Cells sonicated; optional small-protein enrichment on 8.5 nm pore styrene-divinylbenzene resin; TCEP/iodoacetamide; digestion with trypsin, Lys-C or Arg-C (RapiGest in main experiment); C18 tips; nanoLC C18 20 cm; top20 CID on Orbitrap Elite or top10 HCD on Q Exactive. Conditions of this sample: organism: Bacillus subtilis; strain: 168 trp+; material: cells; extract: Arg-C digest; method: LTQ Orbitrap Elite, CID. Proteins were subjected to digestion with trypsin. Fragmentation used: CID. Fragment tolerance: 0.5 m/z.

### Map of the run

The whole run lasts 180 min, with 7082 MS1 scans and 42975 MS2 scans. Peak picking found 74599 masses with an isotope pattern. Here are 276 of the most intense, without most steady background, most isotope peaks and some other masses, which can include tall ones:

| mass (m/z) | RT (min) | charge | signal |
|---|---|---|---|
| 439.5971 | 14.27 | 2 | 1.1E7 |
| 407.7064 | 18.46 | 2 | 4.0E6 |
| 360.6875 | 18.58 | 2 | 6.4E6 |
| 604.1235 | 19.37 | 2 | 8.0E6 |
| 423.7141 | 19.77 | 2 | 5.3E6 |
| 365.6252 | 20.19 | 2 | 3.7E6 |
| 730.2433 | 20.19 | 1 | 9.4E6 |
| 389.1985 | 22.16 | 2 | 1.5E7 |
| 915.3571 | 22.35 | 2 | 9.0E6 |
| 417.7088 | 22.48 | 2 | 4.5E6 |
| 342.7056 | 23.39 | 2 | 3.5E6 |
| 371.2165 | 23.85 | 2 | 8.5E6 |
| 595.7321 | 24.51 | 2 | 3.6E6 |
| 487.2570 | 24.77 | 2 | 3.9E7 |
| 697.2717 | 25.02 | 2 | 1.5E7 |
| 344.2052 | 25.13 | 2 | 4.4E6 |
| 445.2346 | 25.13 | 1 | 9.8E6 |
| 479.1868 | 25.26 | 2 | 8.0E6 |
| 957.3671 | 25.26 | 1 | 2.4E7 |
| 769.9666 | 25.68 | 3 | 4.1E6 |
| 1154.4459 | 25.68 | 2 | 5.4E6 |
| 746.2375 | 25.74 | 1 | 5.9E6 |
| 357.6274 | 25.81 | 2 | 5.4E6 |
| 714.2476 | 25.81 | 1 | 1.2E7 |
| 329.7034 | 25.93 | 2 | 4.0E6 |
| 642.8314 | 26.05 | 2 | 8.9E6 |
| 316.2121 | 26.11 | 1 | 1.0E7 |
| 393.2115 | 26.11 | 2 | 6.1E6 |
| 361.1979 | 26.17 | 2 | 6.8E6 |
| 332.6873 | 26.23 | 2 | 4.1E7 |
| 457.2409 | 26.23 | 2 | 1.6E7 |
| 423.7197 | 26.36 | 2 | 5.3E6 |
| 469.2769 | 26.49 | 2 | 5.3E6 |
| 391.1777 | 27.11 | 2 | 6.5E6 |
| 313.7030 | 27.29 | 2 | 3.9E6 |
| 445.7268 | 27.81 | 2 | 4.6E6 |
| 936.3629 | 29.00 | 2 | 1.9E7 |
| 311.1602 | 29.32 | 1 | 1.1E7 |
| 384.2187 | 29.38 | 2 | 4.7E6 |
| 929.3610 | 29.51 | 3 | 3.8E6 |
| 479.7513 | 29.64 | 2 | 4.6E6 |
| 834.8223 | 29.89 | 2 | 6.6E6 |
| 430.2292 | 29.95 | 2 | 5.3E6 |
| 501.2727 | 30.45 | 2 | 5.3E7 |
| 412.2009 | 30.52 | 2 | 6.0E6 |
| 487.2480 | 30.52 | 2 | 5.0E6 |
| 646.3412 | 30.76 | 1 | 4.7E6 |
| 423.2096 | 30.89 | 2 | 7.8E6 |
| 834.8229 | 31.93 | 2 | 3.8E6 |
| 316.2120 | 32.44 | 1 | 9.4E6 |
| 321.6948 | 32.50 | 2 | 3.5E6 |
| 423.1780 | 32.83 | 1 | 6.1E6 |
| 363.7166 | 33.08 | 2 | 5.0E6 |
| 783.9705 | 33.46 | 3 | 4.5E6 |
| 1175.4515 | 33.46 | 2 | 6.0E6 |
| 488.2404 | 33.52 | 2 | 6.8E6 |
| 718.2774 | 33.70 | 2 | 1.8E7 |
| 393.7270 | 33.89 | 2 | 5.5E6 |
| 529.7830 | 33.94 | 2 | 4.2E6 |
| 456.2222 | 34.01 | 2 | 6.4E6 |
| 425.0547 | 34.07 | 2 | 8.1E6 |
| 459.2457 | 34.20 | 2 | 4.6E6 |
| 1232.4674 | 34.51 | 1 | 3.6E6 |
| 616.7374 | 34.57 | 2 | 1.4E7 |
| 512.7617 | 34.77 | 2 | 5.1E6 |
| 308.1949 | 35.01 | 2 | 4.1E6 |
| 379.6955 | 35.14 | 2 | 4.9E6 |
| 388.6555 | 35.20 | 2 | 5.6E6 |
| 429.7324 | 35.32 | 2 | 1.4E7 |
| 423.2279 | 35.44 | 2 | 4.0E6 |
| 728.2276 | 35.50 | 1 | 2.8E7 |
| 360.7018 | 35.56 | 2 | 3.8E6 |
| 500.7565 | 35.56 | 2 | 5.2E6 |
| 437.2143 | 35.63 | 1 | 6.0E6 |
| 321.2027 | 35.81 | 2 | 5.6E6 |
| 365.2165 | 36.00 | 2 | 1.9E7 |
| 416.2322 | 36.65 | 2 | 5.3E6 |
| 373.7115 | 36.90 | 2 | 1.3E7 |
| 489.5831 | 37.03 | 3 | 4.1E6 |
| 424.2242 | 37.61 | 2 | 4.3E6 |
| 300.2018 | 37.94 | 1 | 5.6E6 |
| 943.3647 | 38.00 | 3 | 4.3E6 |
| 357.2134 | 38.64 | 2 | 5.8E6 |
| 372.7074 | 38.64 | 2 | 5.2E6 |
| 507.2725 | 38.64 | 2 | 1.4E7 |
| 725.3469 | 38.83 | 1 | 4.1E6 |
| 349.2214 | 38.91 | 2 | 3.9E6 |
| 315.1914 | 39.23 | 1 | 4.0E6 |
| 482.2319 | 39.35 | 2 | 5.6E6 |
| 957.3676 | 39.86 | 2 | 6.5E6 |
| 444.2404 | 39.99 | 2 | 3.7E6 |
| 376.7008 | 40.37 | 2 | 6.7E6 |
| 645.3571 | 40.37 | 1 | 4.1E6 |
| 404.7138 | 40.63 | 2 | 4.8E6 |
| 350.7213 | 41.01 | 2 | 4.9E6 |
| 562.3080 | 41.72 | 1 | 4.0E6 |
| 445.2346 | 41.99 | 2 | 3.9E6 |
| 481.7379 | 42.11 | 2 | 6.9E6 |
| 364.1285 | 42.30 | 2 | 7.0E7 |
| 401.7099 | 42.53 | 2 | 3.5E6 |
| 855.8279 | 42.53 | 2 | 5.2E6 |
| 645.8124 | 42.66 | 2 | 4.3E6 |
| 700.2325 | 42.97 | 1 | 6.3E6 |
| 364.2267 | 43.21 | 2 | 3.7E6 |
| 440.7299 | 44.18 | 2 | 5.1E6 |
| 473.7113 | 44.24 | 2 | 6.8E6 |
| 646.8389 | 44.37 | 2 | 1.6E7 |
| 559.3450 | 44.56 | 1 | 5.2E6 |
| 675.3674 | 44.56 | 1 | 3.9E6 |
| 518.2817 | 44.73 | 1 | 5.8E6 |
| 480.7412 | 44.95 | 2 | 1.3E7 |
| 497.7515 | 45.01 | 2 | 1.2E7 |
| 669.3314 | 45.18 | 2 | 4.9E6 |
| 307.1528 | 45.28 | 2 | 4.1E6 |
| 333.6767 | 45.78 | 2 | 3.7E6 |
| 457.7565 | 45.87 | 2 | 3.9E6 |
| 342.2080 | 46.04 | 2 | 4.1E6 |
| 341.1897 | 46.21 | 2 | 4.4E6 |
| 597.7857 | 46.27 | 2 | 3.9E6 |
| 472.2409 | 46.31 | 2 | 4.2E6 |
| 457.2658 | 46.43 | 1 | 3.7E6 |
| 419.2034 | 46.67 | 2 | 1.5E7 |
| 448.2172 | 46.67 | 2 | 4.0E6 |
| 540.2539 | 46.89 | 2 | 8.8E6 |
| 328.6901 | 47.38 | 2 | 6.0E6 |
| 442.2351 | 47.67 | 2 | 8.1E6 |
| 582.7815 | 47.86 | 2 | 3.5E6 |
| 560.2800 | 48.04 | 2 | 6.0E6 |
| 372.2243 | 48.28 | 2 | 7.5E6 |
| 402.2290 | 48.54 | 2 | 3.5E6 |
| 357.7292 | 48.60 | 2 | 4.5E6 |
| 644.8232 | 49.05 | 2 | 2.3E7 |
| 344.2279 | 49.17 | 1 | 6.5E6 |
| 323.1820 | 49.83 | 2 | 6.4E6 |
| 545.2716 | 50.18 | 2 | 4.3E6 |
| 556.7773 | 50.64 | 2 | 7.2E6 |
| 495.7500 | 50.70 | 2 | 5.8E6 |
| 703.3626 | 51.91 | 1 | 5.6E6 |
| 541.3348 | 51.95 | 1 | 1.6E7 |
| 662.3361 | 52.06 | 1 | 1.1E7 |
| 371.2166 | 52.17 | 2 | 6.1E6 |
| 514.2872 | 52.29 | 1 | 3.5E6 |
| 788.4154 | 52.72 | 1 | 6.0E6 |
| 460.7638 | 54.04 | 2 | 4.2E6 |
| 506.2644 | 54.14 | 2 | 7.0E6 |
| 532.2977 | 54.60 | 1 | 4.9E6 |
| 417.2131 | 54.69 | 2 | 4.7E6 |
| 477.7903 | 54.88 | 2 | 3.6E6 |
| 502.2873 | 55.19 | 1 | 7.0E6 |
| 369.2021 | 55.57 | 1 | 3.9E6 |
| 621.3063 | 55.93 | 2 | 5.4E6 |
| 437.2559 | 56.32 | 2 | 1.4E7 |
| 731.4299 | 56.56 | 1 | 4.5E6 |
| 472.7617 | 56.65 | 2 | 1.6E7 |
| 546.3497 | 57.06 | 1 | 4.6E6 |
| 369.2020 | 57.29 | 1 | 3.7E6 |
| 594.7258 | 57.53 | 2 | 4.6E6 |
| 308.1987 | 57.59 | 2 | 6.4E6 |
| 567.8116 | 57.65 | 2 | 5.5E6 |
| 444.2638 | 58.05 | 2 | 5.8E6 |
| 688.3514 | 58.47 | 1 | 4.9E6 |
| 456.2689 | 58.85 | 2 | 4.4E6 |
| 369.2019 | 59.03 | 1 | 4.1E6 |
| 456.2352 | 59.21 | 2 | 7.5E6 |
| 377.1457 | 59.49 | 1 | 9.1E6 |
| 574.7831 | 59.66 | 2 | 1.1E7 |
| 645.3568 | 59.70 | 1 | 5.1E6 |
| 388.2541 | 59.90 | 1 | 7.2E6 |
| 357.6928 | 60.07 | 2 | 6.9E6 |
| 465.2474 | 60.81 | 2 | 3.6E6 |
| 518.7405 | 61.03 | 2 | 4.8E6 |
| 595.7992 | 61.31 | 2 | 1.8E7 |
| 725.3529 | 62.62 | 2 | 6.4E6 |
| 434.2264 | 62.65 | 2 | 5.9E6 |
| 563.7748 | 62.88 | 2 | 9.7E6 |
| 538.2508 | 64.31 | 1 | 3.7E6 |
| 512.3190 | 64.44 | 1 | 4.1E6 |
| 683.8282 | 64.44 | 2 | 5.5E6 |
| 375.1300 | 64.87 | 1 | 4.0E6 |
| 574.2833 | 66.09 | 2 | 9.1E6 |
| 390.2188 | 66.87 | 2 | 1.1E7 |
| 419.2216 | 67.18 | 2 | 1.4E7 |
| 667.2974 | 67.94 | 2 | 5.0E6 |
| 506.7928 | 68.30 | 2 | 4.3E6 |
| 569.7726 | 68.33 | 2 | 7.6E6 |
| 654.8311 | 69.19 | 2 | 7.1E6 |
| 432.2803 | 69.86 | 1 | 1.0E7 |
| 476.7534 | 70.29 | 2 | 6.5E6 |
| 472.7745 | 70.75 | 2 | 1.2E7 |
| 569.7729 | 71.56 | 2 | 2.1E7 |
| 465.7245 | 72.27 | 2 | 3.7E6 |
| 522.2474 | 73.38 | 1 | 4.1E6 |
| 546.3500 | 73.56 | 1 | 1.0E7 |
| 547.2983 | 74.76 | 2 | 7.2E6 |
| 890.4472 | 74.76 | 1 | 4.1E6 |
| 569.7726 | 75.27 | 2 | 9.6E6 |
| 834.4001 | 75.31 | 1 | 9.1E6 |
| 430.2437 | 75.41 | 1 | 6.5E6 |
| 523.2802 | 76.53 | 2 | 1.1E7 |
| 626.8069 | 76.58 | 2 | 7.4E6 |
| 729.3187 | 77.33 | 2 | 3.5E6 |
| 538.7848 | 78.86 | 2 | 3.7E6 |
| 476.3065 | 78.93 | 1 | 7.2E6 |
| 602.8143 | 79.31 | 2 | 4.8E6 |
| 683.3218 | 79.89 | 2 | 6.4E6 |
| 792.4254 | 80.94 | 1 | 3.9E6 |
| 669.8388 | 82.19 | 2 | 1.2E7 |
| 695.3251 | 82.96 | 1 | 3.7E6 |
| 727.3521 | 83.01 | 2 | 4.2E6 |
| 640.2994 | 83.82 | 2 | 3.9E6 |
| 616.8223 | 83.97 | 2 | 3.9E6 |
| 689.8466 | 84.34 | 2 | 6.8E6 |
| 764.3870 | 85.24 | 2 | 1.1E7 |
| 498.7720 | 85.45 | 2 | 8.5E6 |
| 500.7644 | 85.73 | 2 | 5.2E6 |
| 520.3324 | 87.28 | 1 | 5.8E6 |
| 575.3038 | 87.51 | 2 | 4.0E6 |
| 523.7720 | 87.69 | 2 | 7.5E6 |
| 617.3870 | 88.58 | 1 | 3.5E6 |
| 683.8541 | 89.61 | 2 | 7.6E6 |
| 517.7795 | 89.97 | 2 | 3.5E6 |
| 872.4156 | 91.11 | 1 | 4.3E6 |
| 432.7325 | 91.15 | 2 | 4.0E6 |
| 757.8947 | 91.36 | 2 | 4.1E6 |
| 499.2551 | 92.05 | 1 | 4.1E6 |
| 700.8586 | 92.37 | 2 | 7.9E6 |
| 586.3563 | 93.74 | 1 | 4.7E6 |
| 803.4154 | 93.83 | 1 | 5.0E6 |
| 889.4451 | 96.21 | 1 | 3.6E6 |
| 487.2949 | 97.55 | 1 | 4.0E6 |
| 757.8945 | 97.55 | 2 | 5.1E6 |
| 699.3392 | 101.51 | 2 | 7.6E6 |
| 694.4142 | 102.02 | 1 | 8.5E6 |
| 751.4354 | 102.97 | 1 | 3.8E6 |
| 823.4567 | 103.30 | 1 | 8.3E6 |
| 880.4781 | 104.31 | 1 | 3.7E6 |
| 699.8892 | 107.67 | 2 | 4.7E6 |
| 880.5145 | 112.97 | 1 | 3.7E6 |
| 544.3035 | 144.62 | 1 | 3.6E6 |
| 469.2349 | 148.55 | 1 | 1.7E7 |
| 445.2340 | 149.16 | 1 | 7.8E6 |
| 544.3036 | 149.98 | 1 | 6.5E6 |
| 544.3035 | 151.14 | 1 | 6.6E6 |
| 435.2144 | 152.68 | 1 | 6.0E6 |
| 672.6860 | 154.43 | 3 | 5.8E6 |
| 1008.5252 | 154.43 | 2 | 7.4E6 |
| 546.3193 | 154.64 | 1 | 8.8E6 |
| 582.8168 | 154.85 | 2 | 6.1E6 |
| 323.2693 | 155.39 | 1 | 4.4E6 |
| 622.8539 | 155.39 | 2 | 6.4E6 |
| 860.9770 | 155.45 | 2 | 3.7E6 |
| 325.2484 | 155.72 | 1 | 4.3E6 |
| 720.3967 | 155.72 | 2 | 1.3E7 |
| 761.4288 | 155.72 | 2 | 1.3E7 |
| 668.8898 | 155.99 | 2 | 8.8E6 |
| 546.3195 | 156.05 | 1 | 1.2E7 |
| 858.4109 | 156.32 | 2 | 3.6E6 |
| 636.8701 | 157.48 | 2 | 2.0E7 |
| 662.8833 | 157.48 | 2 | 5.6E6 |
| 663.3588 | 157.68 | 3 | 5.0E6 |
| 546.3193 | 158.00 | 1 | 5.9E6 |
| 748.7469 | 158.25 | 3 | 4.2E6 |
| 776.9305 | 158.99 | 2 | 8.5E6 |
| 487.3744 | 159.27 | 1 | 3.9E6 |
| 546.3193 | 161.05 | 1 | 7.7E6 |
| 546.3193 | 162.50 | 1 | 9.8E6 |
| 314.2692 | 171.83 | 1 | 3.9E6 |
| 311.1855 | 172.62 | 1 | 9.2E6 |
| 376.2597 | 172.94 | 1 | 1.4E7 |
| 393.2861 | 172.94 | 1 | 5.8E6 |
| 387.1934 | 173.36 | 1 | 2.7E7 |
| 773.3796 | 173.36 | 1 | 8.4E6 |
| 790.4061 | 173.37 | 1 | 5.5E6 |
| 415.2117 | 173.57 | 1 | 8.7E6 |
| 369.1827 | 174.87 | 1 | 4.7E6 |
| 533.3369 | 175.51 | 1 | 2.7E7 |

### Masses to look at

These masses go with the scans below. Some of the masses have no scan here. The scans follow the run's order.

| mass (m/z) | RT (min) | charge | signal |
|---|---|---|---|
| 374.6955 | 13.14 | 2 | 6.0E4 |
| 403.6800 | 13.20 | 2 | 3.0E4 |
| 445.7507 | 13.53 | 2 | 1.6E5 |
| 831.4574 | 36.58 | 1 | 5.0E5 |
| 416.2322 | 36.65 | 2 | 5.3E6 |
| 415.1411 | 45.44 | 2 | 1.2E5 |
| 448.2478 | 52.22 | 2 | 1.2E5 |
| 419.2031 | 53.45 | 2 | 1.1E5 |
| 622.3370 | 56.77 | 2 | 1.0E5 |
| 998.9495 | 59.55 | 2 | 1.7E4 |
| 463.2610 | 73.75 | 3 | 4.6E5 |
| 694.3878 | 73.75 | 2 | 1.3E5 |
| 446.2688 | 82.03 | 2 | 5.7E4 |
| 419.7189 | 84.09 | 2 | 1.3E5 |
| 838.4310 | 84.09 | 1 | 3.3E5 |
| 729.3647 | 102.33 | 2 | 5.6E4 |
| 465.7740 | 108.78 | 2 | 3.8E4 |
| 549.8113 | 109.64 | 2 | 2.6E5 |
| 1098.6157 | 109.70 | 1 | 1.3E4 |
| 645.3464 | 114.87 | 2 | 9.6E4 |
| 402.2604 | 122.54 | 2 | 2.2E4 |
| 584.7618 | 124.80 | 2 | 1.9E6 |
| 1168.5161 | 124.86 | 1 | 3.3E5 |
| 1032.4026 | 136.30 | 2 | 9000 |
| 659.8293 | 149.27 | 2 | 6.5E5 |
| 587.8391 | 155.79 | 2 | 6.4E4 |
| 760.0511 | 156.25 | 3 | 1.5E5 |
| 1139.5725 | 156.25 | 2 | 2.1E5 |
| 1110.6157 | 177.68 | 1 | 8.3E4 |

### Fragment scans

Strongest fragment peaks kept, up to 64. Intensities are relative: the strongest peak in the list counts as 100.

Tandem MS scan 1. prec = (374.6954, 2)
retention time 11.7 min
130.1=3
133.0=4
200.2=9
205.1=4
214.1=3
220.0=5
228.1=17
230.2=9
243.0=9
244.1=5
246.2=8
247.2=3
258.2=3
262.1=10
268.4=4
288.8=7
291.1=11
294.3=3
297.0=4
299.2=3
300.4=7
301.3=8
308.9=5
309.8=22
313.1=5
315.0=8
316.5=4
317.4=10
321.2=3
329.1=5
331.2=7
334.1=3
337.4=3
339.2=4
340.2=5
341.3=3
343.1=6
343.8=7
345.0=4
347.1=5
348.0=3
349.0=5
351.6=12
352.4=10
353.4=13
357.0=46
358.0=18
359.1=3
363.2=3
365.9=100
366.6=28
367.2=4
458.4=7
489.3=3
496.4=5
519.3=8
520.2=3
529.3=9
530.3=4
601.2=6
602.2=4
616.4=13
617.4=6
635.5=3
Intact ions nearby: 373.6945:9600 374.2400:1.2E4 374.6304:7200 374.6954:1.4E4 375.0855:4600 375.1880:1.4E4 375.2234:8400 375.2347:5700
Best match: TKDLASN
Conf.: 85%
Fragment annotation:
| m/z | ion |
|---|---|
| 133.0 | y1 +N |
| 220.0 | y2 +S |
| 291.1 | y3 +A |
| 519.3 | y5 +DL |
| 230.2 | b2 +TK |
| 458.4 | b4 +DL |
| 529.3 | b5 +A |
| 616.4 | b6 +S |
| 365.9 | precursor-18^2 |
| 520.2 | y5 13C |
| 530.3 | b5 13C |
| 617.4 | b6 13C |

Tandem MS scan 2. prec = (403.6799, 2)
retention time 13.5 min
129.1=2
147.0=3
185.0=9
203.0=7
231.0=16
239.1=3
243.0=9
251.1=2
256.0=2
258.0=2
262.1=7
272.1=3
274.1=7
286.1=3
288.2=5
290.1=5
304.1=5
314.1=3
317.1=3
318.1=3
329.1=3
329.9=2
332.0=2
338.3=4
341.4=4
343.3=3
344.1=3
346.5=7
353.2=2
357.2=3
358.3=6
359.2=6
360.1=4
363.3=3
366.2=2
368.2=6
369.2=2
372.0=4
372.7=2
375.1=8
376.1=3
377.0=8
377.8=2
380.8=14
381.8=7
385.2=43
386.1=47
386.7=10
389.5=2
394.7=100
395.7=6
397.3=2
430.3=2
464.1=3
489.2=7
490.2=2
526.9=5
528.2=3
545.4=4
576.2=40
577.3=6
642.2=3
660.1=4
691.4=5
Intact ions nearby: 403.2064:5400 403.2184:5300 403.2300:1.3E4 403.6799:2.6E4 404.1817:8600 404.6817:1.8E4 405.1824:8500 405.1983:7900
Best match: DDSNLDK
Conf.: 99%
Fragment annotation:
| m/z | ion |
|---|---|
| 147.0 | y1 +K |
| 262.1 | y2 +D |
| 375.1 | y3 +L |
| 489.2 | y4 +N |
| 576.2 | y5 +S |
| 231.0 | b2 +DD |
| 660.1 | b6 |
| 357.2 | y3-18 |
| 642.2 | b6-18 |
| 203.0 | a2 |
| 290.1 | a3 |
| 394.7 | precursor-18^2 |
| 490.2 | y4 13C |
| 577.3 | y5 13C |

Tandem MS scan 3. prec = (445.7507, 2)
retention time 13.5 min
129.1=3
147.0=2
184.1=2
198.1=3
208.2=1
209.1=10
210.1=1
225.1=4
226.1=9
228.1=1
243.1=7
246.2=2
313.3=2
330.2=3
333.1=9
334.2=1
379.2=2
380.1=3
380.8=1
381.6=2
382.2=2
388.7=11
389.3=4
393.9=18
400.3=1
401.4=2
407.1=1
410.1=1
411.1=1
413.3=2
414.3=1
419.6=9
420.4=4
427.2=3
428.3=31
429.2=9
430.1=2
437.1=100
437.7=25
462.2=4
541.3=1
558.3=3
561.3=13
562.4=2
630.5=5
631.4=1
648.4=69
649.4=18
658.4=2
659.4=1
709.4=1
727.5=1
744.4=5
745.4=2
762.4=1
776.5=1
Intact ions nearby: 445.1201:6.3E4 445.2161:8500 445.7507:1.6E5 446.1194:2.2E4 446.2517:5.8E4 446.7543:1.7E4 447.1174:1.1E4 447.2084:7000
Best match: NKSVESVK
Conf.: 99%
Fragment annotation:
| m/z | ion |
|---|---|
| 147.0 | y1 +K |
| 246.2 | y2 +V |
| 333.1 | y3 +S |
| 462.2 | y4 +E |
| 561.3 | y5 +V |
| 648.4 | y6 +S |
| 388.7 | y7^2 +K |
| 243.1 | b2 +NK |
| 330.2 | b3 +S |
| 558.3 | b5 +VE |
| 744.4 | b7 +SV |
| 129.1 | y1-18 |
| 630.5 | y6-18 |
| 225.1 | b2-18 |
| 226.1 | b2-17 |
| 437.1 | precursor-18^2 |
| 562.4 | y5 13C |
| 649.4 | y6 13C |
| 745.4 | b7 13C |

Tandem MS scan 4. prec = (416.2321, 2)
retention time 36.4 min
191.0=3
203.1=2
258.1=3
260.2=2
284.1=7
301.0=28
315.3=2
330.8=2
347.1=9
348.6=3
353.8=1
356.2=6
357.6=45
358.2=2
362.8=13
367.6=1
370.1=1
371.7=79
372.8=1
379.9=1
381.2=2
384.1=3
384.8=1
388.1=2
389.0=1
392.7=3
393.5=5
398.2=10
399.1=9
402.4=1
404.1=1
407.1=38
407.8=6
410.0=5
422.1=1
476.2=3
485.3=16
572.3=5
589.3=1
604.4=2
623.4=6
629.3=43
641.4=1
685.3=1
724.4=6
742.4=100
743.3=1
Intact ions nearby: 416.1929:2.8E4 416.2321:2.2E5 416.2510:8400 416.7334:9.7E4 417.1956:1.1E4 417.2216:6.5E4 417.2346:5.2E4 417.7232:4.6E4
Best match: KNIESGIA
Conf.: 99%
Fragment annotation:
| m/z | ion |
|---|---|
| 203.1 | y2 +IA |
| 347.1 | y4 +SG |
| 476.2 | y5 +E |
| 356.2 | b3 +KNI |
| 485.3 | b4 +E |
| 572.3 | b5 +S |
| 629.3 | b6 +G |
| 742.4 | b7 +I |
| 371.7 | b7^2 |
| 724.4 | b7-18 |
| 362.8 | b7-18^2 |
| 407.1 | precursor-18^2 |
| 743.3 | b7 13C |

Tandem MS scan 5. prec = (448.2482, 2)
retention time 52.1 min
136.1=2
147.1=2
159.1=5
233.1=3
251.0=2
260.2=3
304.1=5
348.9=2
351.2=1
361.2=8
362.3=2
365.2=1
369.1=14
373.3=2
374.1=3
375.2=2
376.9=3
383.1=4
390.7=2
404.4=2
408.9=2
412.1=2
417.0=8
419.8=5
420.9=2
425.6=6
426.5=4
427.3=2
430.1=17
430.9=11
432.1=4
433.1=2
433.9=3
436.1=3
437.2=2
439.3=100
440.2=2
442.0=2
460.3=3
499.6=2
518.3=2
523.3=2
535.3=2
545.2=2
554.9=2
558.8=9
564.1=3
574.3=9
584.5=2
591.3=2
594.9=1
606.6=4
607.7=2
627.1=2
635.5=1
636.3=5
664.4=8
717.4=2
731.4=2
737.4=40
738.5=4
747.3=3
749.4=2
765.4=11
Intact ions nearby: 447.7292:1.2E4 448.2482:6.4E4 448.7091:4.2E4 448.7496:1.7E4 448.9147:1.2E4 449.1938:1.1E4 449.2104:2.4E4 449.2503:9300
Best match: GTYNVTLK
Conf.: 99%
Fragment annotation:
| m/z | ion |
|---|---|
| 260.2 | y2 +LK |
| 361.2 | y3 +T |
| 460.3 | y4 +V |
| 574.3 | y5 +N |
| 737.4 | y6 +Y |
| 369.1 | y6^2 |
| 419.8 | y7^2 +T |
| 159.1 | b2 +GT |
| 436.1 | b4 +YN |
| 535.3 | b5 +V |
| 636.3 | b6 +T |
| 749.4 | b7 +L |
| 304.1 | b3-18 |
| 439.3 | precursor-18^2 |
| 362.3 | y3 13C |
| 738.5 | y6 13C |

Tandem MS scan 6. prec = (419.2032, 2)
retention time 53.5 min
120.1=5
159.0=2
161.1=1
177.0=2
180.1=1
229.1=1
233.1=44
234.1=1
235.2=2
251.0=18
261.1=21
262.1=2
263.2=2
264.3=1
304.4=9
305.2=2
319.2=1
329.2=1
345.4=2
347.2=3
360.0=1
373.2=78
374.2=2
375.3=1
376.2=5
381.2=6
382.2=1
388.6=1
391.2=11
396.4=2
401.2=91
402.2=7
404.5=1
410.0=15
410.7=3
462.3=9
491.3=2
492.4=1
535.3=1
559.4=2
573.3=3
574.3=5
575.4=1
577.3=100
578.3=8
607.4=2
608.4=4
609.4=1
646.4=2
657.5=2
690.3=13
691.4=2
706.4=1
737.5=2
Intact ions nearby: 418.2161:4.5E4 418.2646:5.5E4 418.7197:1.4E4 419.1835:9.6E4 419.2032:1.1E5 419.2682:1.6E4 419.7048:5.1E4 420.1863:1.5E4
Best match: FLDDAEK
Conf.: 98%
Fragment annotation:
| m/z | ion |
|---|---|
| 347.2 | y3 +AEK |
| 462.3 | y4 +D |
| 577.3 | y5 +D |
| 690.3 | y6 +L |
| 261.1 | b2 +FL |
| 376.2 | b3 +D |
| 491.3 | b4 +D |
| 233.1 | a2 |
| 410.0 | precursor-18^2 |
| 578.3 | y5 13C |

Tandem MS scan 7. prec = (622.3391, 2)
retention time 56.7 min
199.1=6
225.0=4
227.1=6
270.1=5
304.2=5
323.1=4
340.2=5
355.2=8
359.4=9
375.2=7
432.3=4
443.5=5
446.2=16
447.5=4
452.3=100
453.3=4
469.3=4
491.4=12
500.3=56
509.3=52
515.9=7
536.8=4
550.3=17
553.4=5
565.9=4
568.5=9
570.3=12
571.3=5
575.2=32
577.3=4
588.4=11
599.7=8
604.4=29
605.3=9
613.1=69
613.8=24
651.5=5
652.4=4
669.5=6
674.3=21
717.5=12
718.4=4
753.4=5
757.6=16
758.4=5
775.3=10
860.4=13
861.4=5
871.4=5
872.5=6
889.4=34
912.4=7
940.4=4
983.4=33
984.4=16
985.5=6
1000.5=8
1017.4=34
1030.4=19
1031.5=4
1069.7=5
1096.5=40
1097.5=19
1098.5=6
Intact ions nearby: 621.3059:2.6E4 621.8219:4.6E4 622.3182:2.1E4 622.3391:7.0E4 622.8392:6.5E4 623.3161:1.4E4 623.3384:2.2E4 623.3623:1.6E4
Best match: LIQNTVEAAER
Conf.: 90%
Fragment annotation:
| m/z | ion |
|---|---|
| 304.2 | y2 +ER |
| 375.2 | y3 +A |
| 446.2 | y4 +A |
| 575.2 | y5 +E |
| 674.3 | y6 +V |
| 775.3 | y7 +T |
| 889.4 | y8 +N |
| 1017.4 | y9 +Q |
| 509.3 | y9^2 |
| 565.9 | y10^2 +I |
| 227.1 | b2 +LI |
| 355.2 | b3 +Q |
| 469.3 | b4 +N |
| 570.3 | b5 +T |
| 669.5 | b6 +V |
| 940.4 | b9 +EAA |
| 1069.7 | b10 +E |
| 871.4 | y8-18 |
| 872.5 | y8-17 |
| 1000.5 | y9-17 |
| 500.3 | y9-18^2 |
| 553.4 | b5-17 |
| 651.5 | b6-18 |
| 199.1 | a2 |
| 613.1 | precursor-18^2 |
| 571.3 | b5 13C |

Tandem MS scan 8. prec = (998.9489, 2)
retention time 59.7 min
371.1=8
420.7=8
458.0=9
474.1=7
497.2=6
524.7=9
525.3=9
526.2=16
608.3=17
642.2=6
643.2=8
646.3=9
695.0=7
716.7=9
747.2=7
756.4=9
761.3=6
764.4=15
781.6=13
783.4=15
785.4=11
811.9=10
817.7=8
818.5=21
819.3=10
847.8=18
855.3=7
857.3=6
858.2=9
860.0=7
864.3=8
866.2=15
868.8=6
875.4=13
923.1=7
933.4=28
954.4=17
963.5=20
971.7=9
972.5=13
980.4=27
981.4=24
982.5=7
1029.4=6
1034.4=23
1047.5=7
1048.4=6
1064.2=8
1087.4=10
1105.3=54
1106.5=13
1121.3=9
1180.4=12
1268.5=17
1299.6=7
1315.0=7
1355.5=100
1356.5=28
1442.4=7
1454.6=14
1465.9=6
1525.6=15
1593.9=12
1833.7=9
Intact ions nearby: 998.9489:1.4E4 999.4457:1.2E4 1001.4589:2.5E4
Best match: ENNNAVSYATDDGQNLSGK
Conf.: 99%
Fragment annotation:
| m/z | ion |
|---|---|
| 646.3 | y6 |
| 818.5 | y8 +DG |
| 933.4 | y9 +D |
| 1034.4 | y10 +T |
| 1105.3 | y11 +A |
| 1268.5 | y12 +Y |
| 1355.5 | y13 +S |
| 1454.6 | y14 +V |
| 1525.6 | y15 +A |
| 642.2 | b6 |
| 963.5 | b9 +SYA |
| 1087.4 | y11-18 |
| 526.2 | b5-17 |
| 875.4 | b8-17 |
| 1047.5 | b10-17 |
| 1833.7 | b18-17 |
| 864.3 | a8 |
| 819.3 | y8 13C |
| 1106.5 | y11 13C |
| 1356.5 | y13 13C |

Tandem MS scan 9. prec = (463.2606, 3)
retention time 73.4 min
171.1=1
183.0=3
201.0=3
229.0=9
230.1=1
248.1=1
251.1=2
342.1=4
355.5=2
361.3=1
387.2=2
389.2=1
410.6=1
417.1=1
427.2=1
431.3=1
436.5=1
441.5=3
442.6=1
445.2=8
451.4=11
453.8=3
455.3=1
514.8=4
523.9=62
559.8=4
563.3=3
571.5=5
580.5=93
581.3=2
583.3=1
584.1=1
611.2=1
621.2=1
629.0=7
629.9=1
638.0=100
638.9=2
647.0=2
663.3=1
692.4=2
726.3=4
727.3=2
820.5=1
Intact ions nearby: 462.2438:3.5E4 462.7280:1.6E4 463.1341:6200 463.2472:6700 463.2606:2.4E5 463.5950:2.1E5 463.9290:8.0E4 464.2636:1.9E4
Best match: IDLPEKETTITK
Conf.: 99%
Fragment annotation:
| m/z | ion |
|---|---|
| 563.3 | y5 |
| 692.4 | y6 +E |
| 523.9 | y9^2 +PEK |
| 580.5 | y10^2 +L |
| 638.0 | y11^2 +D |
| 229.0 | b2 +ID |
| 342.1 | b3 +L |
| 445.2 | y4-17 |
| 629.0 | y11-18^2 |
| 201.0 | a2 |

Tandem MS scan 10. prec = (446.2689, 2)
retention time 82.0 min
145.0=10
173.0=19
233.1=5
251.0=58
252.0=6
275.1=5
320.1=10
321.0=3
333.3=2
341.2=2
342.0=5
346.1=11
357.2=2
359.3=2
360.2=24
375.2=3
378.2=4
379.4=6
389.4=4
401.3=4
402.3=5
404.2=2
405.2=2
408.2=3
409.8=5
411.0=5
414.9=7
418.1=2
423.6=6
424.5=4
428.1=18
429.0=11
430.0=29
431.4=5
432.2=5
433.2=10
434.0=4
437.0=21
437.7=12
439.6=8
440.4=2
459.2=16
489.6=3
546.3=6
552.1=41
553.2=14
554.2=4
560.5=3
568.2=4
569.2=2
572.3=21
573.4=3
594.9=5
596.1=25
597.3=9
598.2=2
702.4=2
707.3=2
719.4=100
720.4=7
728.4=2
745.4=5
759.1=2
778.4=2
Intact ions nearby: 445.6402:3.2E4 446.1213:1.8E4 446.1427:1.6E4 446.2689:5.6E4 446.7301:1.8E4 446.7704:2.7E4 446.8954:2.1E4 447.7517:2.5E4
Best match: TAFLIAQK
Conf.: 99%
Fragment annotation:
| m/z | ion |
|---|---|
| 275.1 | y2 +QK |
| 346.1 | y3 +A |
| 459.2 | y4 +I |
| 572.3 | y5 +L |
| 719.4 | y6 +F |
| 360.2 | y6^2 |
| 173.0 | b2 +TA |
| 320.1 | b3 +F |
| 433.2 | b4 +L |
| 546.3 | b5 +I |
| 745.4 | b7 +AQ |
| 702.4 | y6-17 |
| 728.4 | b7-17 |
| 145.0 | a2 |
| 405.2 | a4 |
| 573.4 | y5 13C |
| 720.4 | y6 13C |

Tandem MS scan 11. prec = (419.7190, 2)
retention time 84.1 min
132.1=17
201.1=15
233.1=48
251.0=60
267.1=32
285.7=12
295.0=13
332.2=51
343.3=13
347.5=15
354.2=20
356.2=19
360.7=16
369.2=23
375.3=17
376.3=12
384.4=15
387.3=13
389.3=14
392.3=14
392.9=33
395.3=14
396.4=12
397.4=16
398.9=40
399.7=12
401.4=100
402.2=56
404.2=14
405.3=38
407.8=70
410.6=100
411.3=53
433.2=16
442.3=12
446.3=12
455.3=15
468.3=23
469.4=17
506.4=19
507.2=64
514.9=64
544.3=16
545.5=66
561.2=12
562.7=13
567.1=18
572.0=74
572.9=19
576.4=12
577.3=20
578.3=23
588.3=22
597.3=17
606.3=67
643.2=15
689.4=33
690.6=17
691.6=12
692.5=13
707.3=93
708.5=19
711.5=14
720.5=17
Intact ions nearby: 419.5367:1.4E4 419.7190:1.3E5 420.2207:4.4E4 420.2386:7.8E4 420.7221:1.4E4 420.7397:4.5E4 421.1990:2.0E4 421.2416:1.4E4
Best match: AGTYNVTL
Conf.: 95%
Fragment annotation:
| m/z | ion |
|---|---|
| 132.1 | y1 +L |
| 233.1 | y2 +T |
| 332.2 | y3 +V |
| 446.3 | y4 +N |
| 507.2 | b5 |
| 606.3 | b6 +V |
| 707.3 | b7 +T |
| 588.3 | b6-18 |
| 410.6 | precursor-18^2 |
| 708.5 | b7 13C |

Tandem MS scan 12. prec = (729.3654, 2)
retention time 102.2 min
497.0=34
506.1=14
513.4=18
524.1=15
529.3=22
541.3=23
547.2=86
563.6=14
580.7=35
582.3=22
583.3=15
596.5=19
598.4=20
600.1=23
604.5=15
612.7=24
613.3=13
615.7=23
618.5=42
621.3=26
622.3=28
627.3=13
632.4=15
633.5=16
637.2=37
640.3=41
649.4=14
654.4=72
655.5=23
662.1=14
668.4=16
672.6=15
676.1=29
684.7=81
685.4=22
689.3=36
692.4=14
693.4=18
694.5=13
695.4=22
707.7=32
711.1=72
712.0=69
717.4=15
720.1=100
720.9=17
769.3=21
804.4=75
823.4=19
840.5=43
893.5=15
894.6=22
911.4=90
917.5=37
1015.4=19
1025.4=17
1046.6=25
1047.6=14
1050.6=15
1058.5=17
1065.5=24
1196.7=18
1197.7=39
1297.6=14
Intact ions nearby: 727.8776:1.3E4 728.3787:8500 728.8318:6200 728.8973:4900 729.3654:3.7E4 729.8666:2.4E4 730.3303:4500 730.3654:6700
Best match: LANEILDAANNTGAA
Conf.: 99%
Fragment annotation:
| m/z | ion |
|---|---|
| 547.2 | y6 |
| 618.5 | y7 +A |
| 689.3 | y8 +A |
| 804.4 | y9 +D |
| 917.5 | y10 +L |
| 541.3 | b5 |
| 654.4 | b6 +L |
| 769.3 | b7 +D |
| 840.5 | b8 +A |
| 911.4 | b9 +A |
| 1025.4 | b10 +N |
| 1297.6 | b13 +NTG |
| 529.3 | y6-18 |
| 823.4 | b8-17 |
| 893.5 | b9-18 |
| 513.4 | a5 |
| 720.1 | precursor-18^2 |
| 655.5 | b6 13C |

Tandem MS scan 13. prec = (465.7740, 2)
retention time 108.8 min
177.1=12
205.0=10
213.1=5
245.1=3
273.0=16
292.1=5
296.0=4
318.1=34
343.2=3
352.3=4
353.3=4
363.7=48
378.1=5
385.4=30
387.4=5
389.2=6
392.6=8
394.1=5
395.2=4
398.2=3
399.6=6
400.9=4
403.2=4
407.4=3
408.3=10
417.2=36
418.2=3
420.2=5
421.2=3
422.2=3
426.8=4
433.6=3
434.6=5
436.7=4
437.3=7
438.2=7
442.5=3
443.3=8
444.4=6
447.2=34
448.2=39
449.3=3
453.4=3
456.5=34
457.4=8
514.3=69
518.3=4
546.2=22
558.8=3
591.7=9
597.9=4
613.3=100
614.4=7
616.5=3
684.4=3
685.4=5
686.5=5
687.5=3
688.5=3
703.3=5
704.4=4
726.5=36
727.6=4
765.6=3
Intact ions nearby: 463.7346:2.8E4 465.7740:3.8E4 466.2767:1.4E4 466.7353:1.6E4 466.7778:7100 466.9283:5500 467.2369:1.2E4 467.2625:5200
Best match: GFIVEPIR
Conf.: 99%
Fragment annotation:
| m/z | ion |
|---|---|
| 385.4 | y3 +PIR |
| 514.3 | y4 +E |
| 613.3 | y5 +V |
| 726.5 | y6 +I |
| 363.7 | y6^2 |
| 205.0 | b2 +GF |
| 318.1 | b3 +I |
| 417.2 | b4 +V |
| 546.2 | b5 +E |
| 177.1 | a2 |
| 518.3 | a5 |
| 456.5 | precursor-18^2 |
| 418.2 | b4 13C |
| 614.4 | y5 13C |
| 727.6 | y6 13C |

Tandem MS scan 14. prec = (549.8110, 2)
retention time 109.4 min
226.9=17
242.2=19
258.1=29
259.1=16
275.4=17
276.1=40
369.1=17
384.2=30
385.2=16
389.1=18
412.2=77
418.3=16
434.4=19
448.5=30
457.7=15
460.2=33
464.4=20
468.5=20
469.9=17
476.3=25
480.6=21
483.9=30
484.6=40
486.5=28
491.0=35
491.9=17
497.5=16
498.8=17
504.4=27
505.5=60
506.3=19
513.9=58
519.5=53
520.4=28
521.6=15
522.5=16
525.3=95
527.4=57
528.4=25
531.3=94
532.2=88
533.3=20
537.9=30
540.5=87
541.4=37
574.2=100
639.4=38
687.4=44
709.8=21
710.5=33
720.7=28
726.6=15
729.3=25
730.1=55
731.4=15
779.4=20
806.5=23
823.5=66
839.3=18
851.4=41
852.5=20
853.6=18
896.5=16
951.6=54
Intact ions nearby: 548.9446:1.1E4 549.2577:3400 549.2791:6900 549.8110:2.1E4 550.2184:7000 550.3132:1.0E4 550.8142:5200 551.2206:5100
Best match: VQAIINALQE
Conf.: 99%
Fragment annotation:
| m/z | ion |
|---|---|
| 276.1 | y2 +QE |
| 389.1 | y3 +L |
| 460.2 | y4 +A |
| 574.2 | y5 +N |
| 687.4 | y6 +I |
| 412.2 | b4 |
| 525.3 | b5 +I |
| 639.4 | b6 +N |
| 710.5 | b7 +A |
| 823.5 | b8 +L |
| 951.6 | b9 +Q |
| 258.1 | y2-18 |
| 806.5 | b8-17 |
| 384.2 | a4 |

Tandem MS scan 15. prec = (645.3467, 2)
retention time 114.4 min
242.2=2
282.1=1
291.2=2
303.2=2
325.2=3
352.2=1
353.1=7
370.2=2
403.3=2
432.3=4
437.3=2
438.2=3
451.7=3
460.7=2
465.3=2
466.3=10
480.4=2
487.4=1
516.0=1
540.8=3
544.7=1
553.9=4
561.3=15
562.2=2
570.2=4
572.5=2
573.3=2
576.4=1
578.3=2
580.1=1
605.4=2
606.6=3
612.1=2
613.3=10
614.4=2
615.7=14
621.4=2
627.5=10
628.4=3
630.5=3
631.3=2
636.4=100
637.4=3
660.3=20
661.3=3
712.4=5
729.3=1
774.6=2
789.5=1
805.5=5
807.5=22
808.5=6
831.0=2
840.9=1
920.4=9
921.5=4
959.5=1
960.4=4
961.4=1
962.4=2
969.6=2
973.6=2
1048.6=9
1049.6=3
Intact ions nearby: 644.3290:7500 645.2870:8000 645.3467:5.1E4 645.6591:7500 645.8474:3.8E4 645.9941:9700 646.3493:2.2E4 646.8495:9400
Best match: QLGALFVEEQR
Conf.: 99%
Fragment annotation:
| m/z | ion |
|---|---|
| 303.2 | y2 +QR |
| 432.3 | y3 +E |
| 561.3 | y4 +E |
| 660.3 | y5 +V |
| 807.5 | y6 +F |
| 920.4 | y7 +L |
| 1048.6 | y9 +GA |
| 630.5 | b6 |
| 973.6 | y8-18 |
| 353.1 | b4-17 |
| 466.3 | b5-17 |
| 613.3 | b6-17 |
| 712.4 | b7-17 |
| 969.6 | b9-18 |
| 636.4 | precursor-18^2 |
| 562.2 | y4 13C |
| 614.4 | b6-17 13C |
| 661.3 | y5 13C |
| 808.5 | y6 13C |
| 921.5 | y7 13C |
| 1049.6 | y9 13C |

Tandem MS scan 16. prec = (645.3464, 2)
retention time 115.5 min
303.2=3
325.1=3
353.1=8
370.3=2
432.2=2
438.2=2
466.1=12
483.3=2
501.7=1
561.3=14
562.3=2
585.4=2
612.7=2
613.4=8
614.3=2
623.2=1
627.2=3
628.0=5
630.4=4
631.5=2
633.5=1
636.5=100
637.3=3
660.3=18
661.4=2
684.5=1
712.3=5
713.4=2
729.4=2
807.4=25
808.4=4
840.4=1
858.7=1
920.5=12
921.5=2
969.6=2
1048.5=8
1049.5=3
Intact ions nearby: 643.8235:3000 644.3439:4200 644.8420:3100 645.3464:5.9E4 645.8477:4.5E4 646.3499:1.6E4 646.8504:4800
The same precursor as scan 15. The peaks in common include scan 15's b6, y2, y3, y4, y5, y6, y7 and y9.
Best match: QLGALFVEEQR
Conf.: 99%
Fragment annotation:
| m/z | ion |
|---|---|
| 303.2 | y2 +QR |
| 432.2 | y3 +E |
| 561.3 | y4 +E |
| 660.3 | y5 +V |
| 807.4 | y6 +F |
| 920.5 | y7 +L |
| 1048.5 | y9 +GA |
| 483.3 | b5 |
| 630.4 | b6 +F |
| 729.4 | b7 +V |
| 353.1 | b4-17 |
| 613.4 | b6-17 |
| 712.3 | b7-17 |
| 840.4 | b8-18 |
| 636.5 | precursor-18^2 |
| 562.3 | y4 13C |
| 614.3 | b6-17 13C |
| 631.5 | b6 13C |
| 661.4 | y5 13C |
| 713.4 | b7-17 13C |
| 808.4 | y6 13C |
| 921.5 | y7 13C |
| 1049.5 | y9 13C |

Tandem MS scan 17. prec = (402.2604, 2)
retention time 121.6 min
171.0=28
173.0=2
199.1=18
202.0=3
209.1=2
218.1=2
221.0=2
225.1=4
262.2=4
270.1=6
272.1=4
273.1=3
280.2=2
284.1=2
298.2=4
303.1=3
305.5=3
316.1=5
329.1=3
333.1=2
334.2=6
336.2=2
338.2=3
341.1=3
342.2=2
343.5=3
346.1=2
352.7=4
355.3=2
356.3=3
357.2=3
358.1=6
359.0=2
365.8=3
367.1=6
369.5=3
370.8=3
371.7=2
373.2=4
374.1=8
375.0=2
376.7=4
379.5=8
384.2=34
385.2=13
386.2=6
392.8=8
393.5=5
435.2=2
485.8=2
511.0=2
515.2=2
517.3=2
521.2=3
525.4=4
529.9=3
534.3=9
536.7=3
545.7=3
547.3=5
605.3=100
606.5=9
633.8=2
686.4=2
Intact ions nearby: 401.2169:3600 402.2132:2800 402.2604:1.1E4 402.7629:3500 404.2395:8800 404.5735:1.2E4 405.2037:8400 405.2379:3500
Best match: VVAVRIF
Conf.: 98%
Fragment annotation:
| m/z | ion |
|---|---|
| 435.2 | y3 +RIF |
| 534.3 | y4 +V |
| 605.3 | y5 +A |
| 199.1 | b2 +VV |
| 270.1 | b3 +A |
| 525.4 | b5 +VR |
| 171.0 | a2 |
| 606.5 | y5 13C |

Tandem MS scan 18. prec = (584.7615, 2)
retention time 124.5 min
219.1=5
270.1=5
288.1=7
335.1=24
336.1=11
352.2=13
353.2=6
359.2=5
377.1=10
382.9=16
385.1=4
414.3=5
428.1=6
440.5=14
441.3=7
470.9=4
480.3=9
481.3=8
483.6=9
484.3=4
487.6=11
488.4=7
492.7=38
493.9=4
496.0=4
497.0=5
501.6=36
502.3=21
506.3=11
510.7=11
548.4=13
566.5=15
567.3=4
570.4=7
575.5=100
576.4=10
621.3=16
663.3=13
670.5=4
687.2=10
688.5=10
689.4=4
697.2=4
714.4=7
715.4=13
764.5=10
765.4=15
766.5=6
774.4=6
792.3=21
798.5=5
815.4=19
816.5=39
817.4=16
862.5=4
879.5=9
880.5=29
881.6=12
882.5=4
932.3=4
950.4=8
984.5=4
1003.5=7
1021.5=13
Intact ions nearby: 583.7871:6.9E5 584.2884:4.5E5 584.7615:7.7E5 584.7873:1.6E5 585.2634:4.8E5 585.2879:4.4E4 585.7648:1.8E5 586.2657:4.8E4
Best match: LTWFDEGTAE
Conf.: 99%
Fragment annotation:
| m/z | ion |
|---|---|
| 219.1 | y2 +AE |
| 377.1 | y4 +GT |
| 506.3 | y5 +E |
| 621.3 | y6 +D |
| 548.4 | b4 |
| 663.3 | b5 +D |
| 792.3 | b6 +E |
| 950.4 | b8 +GT |
| 1021.5 | b9 +A |
| 359.2 | y4-18 |
| 774.4 | b6-18 |
| 932.3 | b8-18 |
| 1003.5 | b9-18 |
| 575.5 | precursor-18^2 |

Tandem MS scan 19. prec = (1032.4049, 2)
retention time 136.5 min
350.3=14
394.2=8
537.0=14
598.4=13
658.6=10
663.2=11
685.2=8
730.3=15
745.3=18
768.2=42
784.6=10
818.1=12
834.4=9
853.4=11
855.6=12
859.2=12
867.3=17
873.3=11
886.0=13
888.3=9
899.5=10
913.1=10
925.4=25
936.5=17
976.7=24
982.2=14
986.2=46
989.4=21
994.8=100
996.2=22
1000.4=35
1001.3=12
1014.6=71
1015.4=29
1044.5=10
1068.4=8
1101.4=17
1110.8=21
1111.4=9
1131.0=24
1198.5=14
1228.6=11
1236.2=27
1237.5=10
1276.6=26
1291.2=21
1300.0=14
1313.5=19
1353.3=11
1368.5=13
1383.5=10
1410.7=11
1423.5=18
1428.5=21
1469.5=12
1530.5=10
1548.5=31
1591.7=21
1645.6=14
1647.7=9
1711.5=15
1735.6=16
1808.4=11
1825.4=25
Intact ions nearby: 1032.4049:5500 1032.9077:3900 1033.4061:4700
Best match: TLNSGYDDSDWM[Oxidation]FYNYG
Conf.: 98%
Fragment annotation:
| m/z | ion |
|---|---|
| 663.2 | y5 |
| 996.2 | y7 +WM[Oxidation] |
| 1111.4 | y8 +D |
| 1198.5 | y9 +S |
| 1313.5 | y10 +D |
| 1428.5 | y11 +D |
| 1591.7 | y12 +Y |
| 1735.6 | y14 +SG |
| 1068.4 | b10 |
| 1548.5 | b13 +WM[Oxidation]F |
| 1711.5 | b14 +Y |
| 1383.5 | b12-18 |
| 1530.5 | b13-18 |

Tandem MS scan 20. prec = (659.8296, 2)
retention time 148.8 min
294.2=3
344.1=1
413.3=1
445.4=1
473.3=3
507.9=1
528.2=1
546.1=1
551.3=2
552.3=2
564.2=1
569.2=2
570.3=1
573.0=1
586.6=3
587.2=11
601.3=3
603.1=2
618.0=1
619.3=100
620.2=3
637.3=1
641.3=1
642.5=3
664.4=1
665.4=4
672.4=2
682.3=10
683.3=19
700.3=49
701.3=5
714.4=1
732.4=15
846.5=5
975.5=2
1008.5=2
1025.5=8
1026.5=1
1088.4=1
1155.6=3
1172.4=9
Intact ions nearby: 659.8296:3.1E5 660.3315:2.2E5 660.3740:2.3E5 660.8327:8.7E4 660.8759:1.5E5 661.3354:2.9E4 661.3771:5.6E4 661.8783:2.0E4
Best match: TEIENLPDLFQ
Conf.: 99%
Fragment annotation:
| m/z | ion |
|---|---|
| 294.2 | y2 +FQ |
| 619.3 | y5 +PDL |
| 732.4 | y6 +L |
| 846.5 | y7 +N |
| 473.3 | b4 |
| 587.2 | b5 +N |
| 700.3 | b6 +L |
| 1025.5 | b9 +PDL |
| 1172.4 | b10 +F |
| 601.3 | y5-18 |
| 569.2 | b5-18 |
| 682.3 | b6-18 |
| 683.3 | b6-17 |
| 1008.5 | b9-17 |
| 1155.6 | b10-17 |
| 620.2 | y5 13C |
| 701.3 | b6 13C |
| 1026.5 | b9 13C |

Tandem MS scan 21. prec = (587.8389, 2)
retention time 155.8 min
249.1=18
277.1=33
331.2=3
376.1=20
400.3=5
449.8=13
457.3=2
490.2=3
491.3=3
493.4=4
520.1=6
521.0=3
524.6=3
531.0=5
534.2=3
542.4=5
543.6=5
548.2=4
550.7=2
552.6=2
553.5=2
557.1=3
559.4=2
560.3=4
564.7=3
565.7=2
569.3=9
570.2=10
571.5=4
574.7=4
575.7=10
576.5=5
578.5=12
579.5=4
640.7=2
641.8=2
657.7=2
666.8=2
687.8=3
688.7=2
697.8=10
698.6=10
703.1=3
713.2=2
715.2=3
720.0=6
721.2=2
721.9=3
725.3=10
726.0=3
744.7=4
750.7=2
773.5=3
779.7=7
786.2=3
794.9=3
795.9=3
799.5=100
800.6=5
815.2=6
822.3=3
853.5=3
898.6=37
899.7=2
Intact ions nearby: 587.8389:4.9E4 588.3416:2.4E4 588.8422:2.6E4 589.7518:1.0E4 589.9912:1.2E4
Best match: YIVPLAEELK
Conf.: 40%
Fragment annotation:
| m/z | ion |
|---|---|
| 799.5 | y7 |
| 898.6 | y8 +V |
| 449.8 | y8^2 |
| 277.1 | b2 +YI |
| 376.1 | b3 +V |
| 249.1 | a2 |
| 800.6 | y7 13C |
| 899.7 | y8 13C |

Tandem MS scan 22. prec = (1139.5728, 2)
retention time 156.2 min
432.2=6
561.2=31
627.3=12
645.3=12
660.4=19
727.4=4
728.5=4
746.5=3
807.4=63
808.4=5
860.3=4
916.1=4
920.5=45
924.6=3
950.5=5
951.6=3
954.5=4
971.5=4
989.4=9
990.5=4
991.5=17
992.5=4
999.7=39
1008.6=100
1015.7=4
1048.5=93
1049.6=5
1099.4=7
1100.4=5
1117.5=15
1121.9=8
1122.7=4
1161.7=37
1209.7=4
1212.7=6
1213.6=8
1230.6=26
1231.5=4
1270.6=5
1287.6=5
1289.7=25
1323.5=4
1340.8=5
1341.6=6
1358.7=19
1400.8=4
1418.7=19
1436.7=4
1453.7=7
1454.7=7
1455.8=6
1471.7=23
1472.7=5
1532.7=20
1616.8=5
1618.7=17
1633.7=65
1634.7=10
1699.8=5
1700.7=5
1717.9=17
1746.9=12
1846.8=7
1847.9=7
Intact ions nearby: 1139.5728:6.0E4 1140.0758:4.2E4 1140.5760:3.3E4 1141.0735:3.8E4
Compared with scan 15, the neutral mass is about 988.45 Da heavier. The peaks in common include scan 15's y3, y4, y5, y6, y7 and y9. Shifted by that mass: scan 15's b6 to 1618.7 (b15 here).
Best match: FDPATITNEQLGALFVEEQR
Conf.: 99%
Fragment annotation:
| m/z | ion |
|---|---|
| 432.2 | y3 +EQR |
| 561.2 | y4 +E |
| 660.4 | y5 +V |
| 807.4 | y6 +F |
| 920.5 | y7 +L |
| 991.5 | y8 +A |
| 1048.5 | y9 +G |
| 1161.7 | y10 +L |
| 1289.7 | y11 +Q |
| 1418.7 | y12 +E |
| 1532.7 | y13 +N |
| 1633.7 | y14 +T |
| 1746.9 | y15 +I |
| 924.6 | y16^2 +T |
| 1008.6 | y18^2 +PA |
| 645.3 | b6 |
| 746.5 | b7 +T |
| 860.3 | b8 +N |
| 989.4 | b9 +E |
| 1117.5 | b10 +Q |
| 1230.6 | b11 +L |
| 1287.6 | b12 +G |
| 1358.7 | b13 +A |
| 1471.7 | b14 +L |
| 1618.7 | b15 +F |
| 1717.9 | b16 +V |
| 1846.8 | b17 +E |
| 1400.8 | y12-18 |
| 1616.8 | y14-17 |
| 999.7 | y18-18^2 |
| 627.3 | b6-18 |
| 728.5 | b7-18 |
| 971.5 | b9-18 |
| 1212.7 | b11-18 |
| 1213.6 | b11-17 |
| 1270.6 | b12-17 |
| 1340.8 | b13-18 |
| 1341.6 | b13-17 |
| 1453.7 | b14-18 |
| 1454.7 | b14-17 |
| 1699.8 | b16-18 |
| 808.4 | y6 13C |
| 990.5 | b9 13C |
| 992.5 | y8 13C |
| 1049.6 | y9 13C |
| 1231.5 | b11 13C |
| 1455.8 | b14-17 13C |
| 1472.7 | b14 13C |
| 1634.7 | y14 13C |
| 1700.7 | b16-18 13C |

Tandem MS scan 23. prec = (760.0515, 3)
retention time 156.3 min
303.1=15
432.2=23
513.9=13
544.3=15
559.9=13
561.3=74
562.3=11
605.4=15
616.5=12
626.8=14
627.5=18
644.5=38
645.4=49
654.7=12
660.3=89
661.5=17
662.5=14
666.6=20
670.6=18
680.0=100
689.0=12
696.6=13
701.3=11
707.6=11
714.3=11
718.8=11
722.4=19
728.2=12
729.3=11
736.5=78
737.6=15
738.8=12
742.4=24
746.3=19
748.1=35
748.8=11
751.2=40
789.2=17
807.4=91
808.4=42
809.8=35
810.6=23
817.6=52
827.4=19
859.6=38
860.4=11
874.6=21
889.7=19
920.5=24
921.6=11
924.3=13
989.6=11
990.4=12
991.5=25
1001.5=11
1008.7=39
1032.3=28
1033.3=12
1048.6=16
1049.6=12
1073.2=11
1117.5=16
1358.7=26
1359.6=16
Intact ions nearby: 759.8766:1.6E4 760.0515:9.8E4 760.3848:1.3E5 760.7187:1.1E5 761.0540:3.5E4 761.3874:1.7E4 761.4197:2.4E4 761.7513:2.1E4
The same neutral mass as scan 22, at another charge and at about the same time. Shared peaks include that scan's y3, y4, y5, y6, y7, y8, y9 and y18^2.
Best match: FDPATITNEQLGALFVEEQR
Conf.: 99%
Fragment annotation:
| m/z | ion |
|---|---|
| 303.1 | y2 +QR |
| 432.2 | y3 +E |
| 561.3 | y4 +E |
| 660.3 | y5 +V |
| 807.4 | y6 +F |
| 920.5 | y7 +L |
| 991.5 | y8 +A |
| 1048.6 | y9 +G |
| 817.6 | y14^2 |
| 1008.7 | y18^2 |
| 746.3 | b7 |
| 989.6 | b9 +NE |
| 1117.5 | b10 +Q |
| 644.5 | b12^2 +LG |
| 1358.7 | b13 +A |
| 680.0 | b13^2 |
| 736.5 | b14^2 +L |
| 809.8 | b15^2 +F |
| 859.6 | b16^2 +V |
| 645.4 | b6 or y11^2 |
| 924.3 | b17^2 or y16^2 |
| 562.3 | y4 13C |
| 661.5 | y5 13C |
| 808.4 | y6 13C |
| 921.6 | y7 13C |
| 1049.6 | y9 13C |
| 1359.6 | b13 13C |

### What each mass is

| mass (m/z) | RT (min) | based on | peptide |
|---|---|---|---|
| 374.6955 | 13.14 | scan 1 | TKDLASN |
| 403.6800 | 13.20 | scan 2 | DDSNLDK |
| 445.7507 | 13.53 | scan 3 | NKSVESVK |
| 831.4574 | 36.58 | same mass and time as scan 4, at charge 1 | KNIESGIA |
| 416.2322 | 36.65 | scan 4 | KNIESGIA |
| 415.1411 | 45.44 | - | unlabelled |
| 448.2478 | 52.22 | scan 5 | GTYNVTLK |
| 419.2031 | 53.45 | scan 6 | FLDDAEK |
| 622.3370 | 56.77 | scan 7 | LIQNTVEAAER |
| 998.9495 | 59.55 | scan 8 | ENNNAVSYATDDGQNLSGK |
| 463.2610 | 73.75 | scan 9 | IDLPEKETTITK |
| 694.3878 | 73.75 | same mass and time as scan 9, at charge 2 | IDLPEKETTITK |
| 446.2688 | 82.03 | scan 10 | TAFLIAQK |
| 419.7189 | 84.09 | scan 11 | AGTYNVTL |
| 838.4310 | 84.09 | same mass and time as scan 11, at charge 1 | AGTYNVTL |
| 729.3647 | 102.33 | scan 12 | LANEILDAANNTGAA |
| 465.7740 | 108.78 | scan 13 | GFIVEPIR |
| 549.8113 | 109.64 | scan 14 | VQAIINALQE |
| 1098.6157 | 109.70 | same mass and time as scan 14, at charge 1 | VQAIINALQE |
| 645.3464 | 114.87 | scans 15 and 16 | QLGALFVEEQR |
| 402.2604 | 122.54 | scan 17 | VVAVRIF |
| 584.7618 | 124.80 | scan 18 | LTWFDEGTAE |
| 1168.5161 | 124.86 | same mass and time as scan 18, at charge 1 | LTWFDEGTAE |
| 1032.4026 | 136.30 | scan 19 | TLNSGYDDSDWM[Oxidation]FYNYG |
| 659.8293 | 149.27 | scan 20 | TEIENLPDLFQ |
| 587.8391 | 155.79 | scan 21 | YIVPLAEELK (only a guess) |
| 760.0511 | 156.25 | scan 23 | FDPATITNEQLGALFVEEQR |
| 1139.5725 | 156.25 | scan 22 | FDPATITNEQLGALFVEEQR |
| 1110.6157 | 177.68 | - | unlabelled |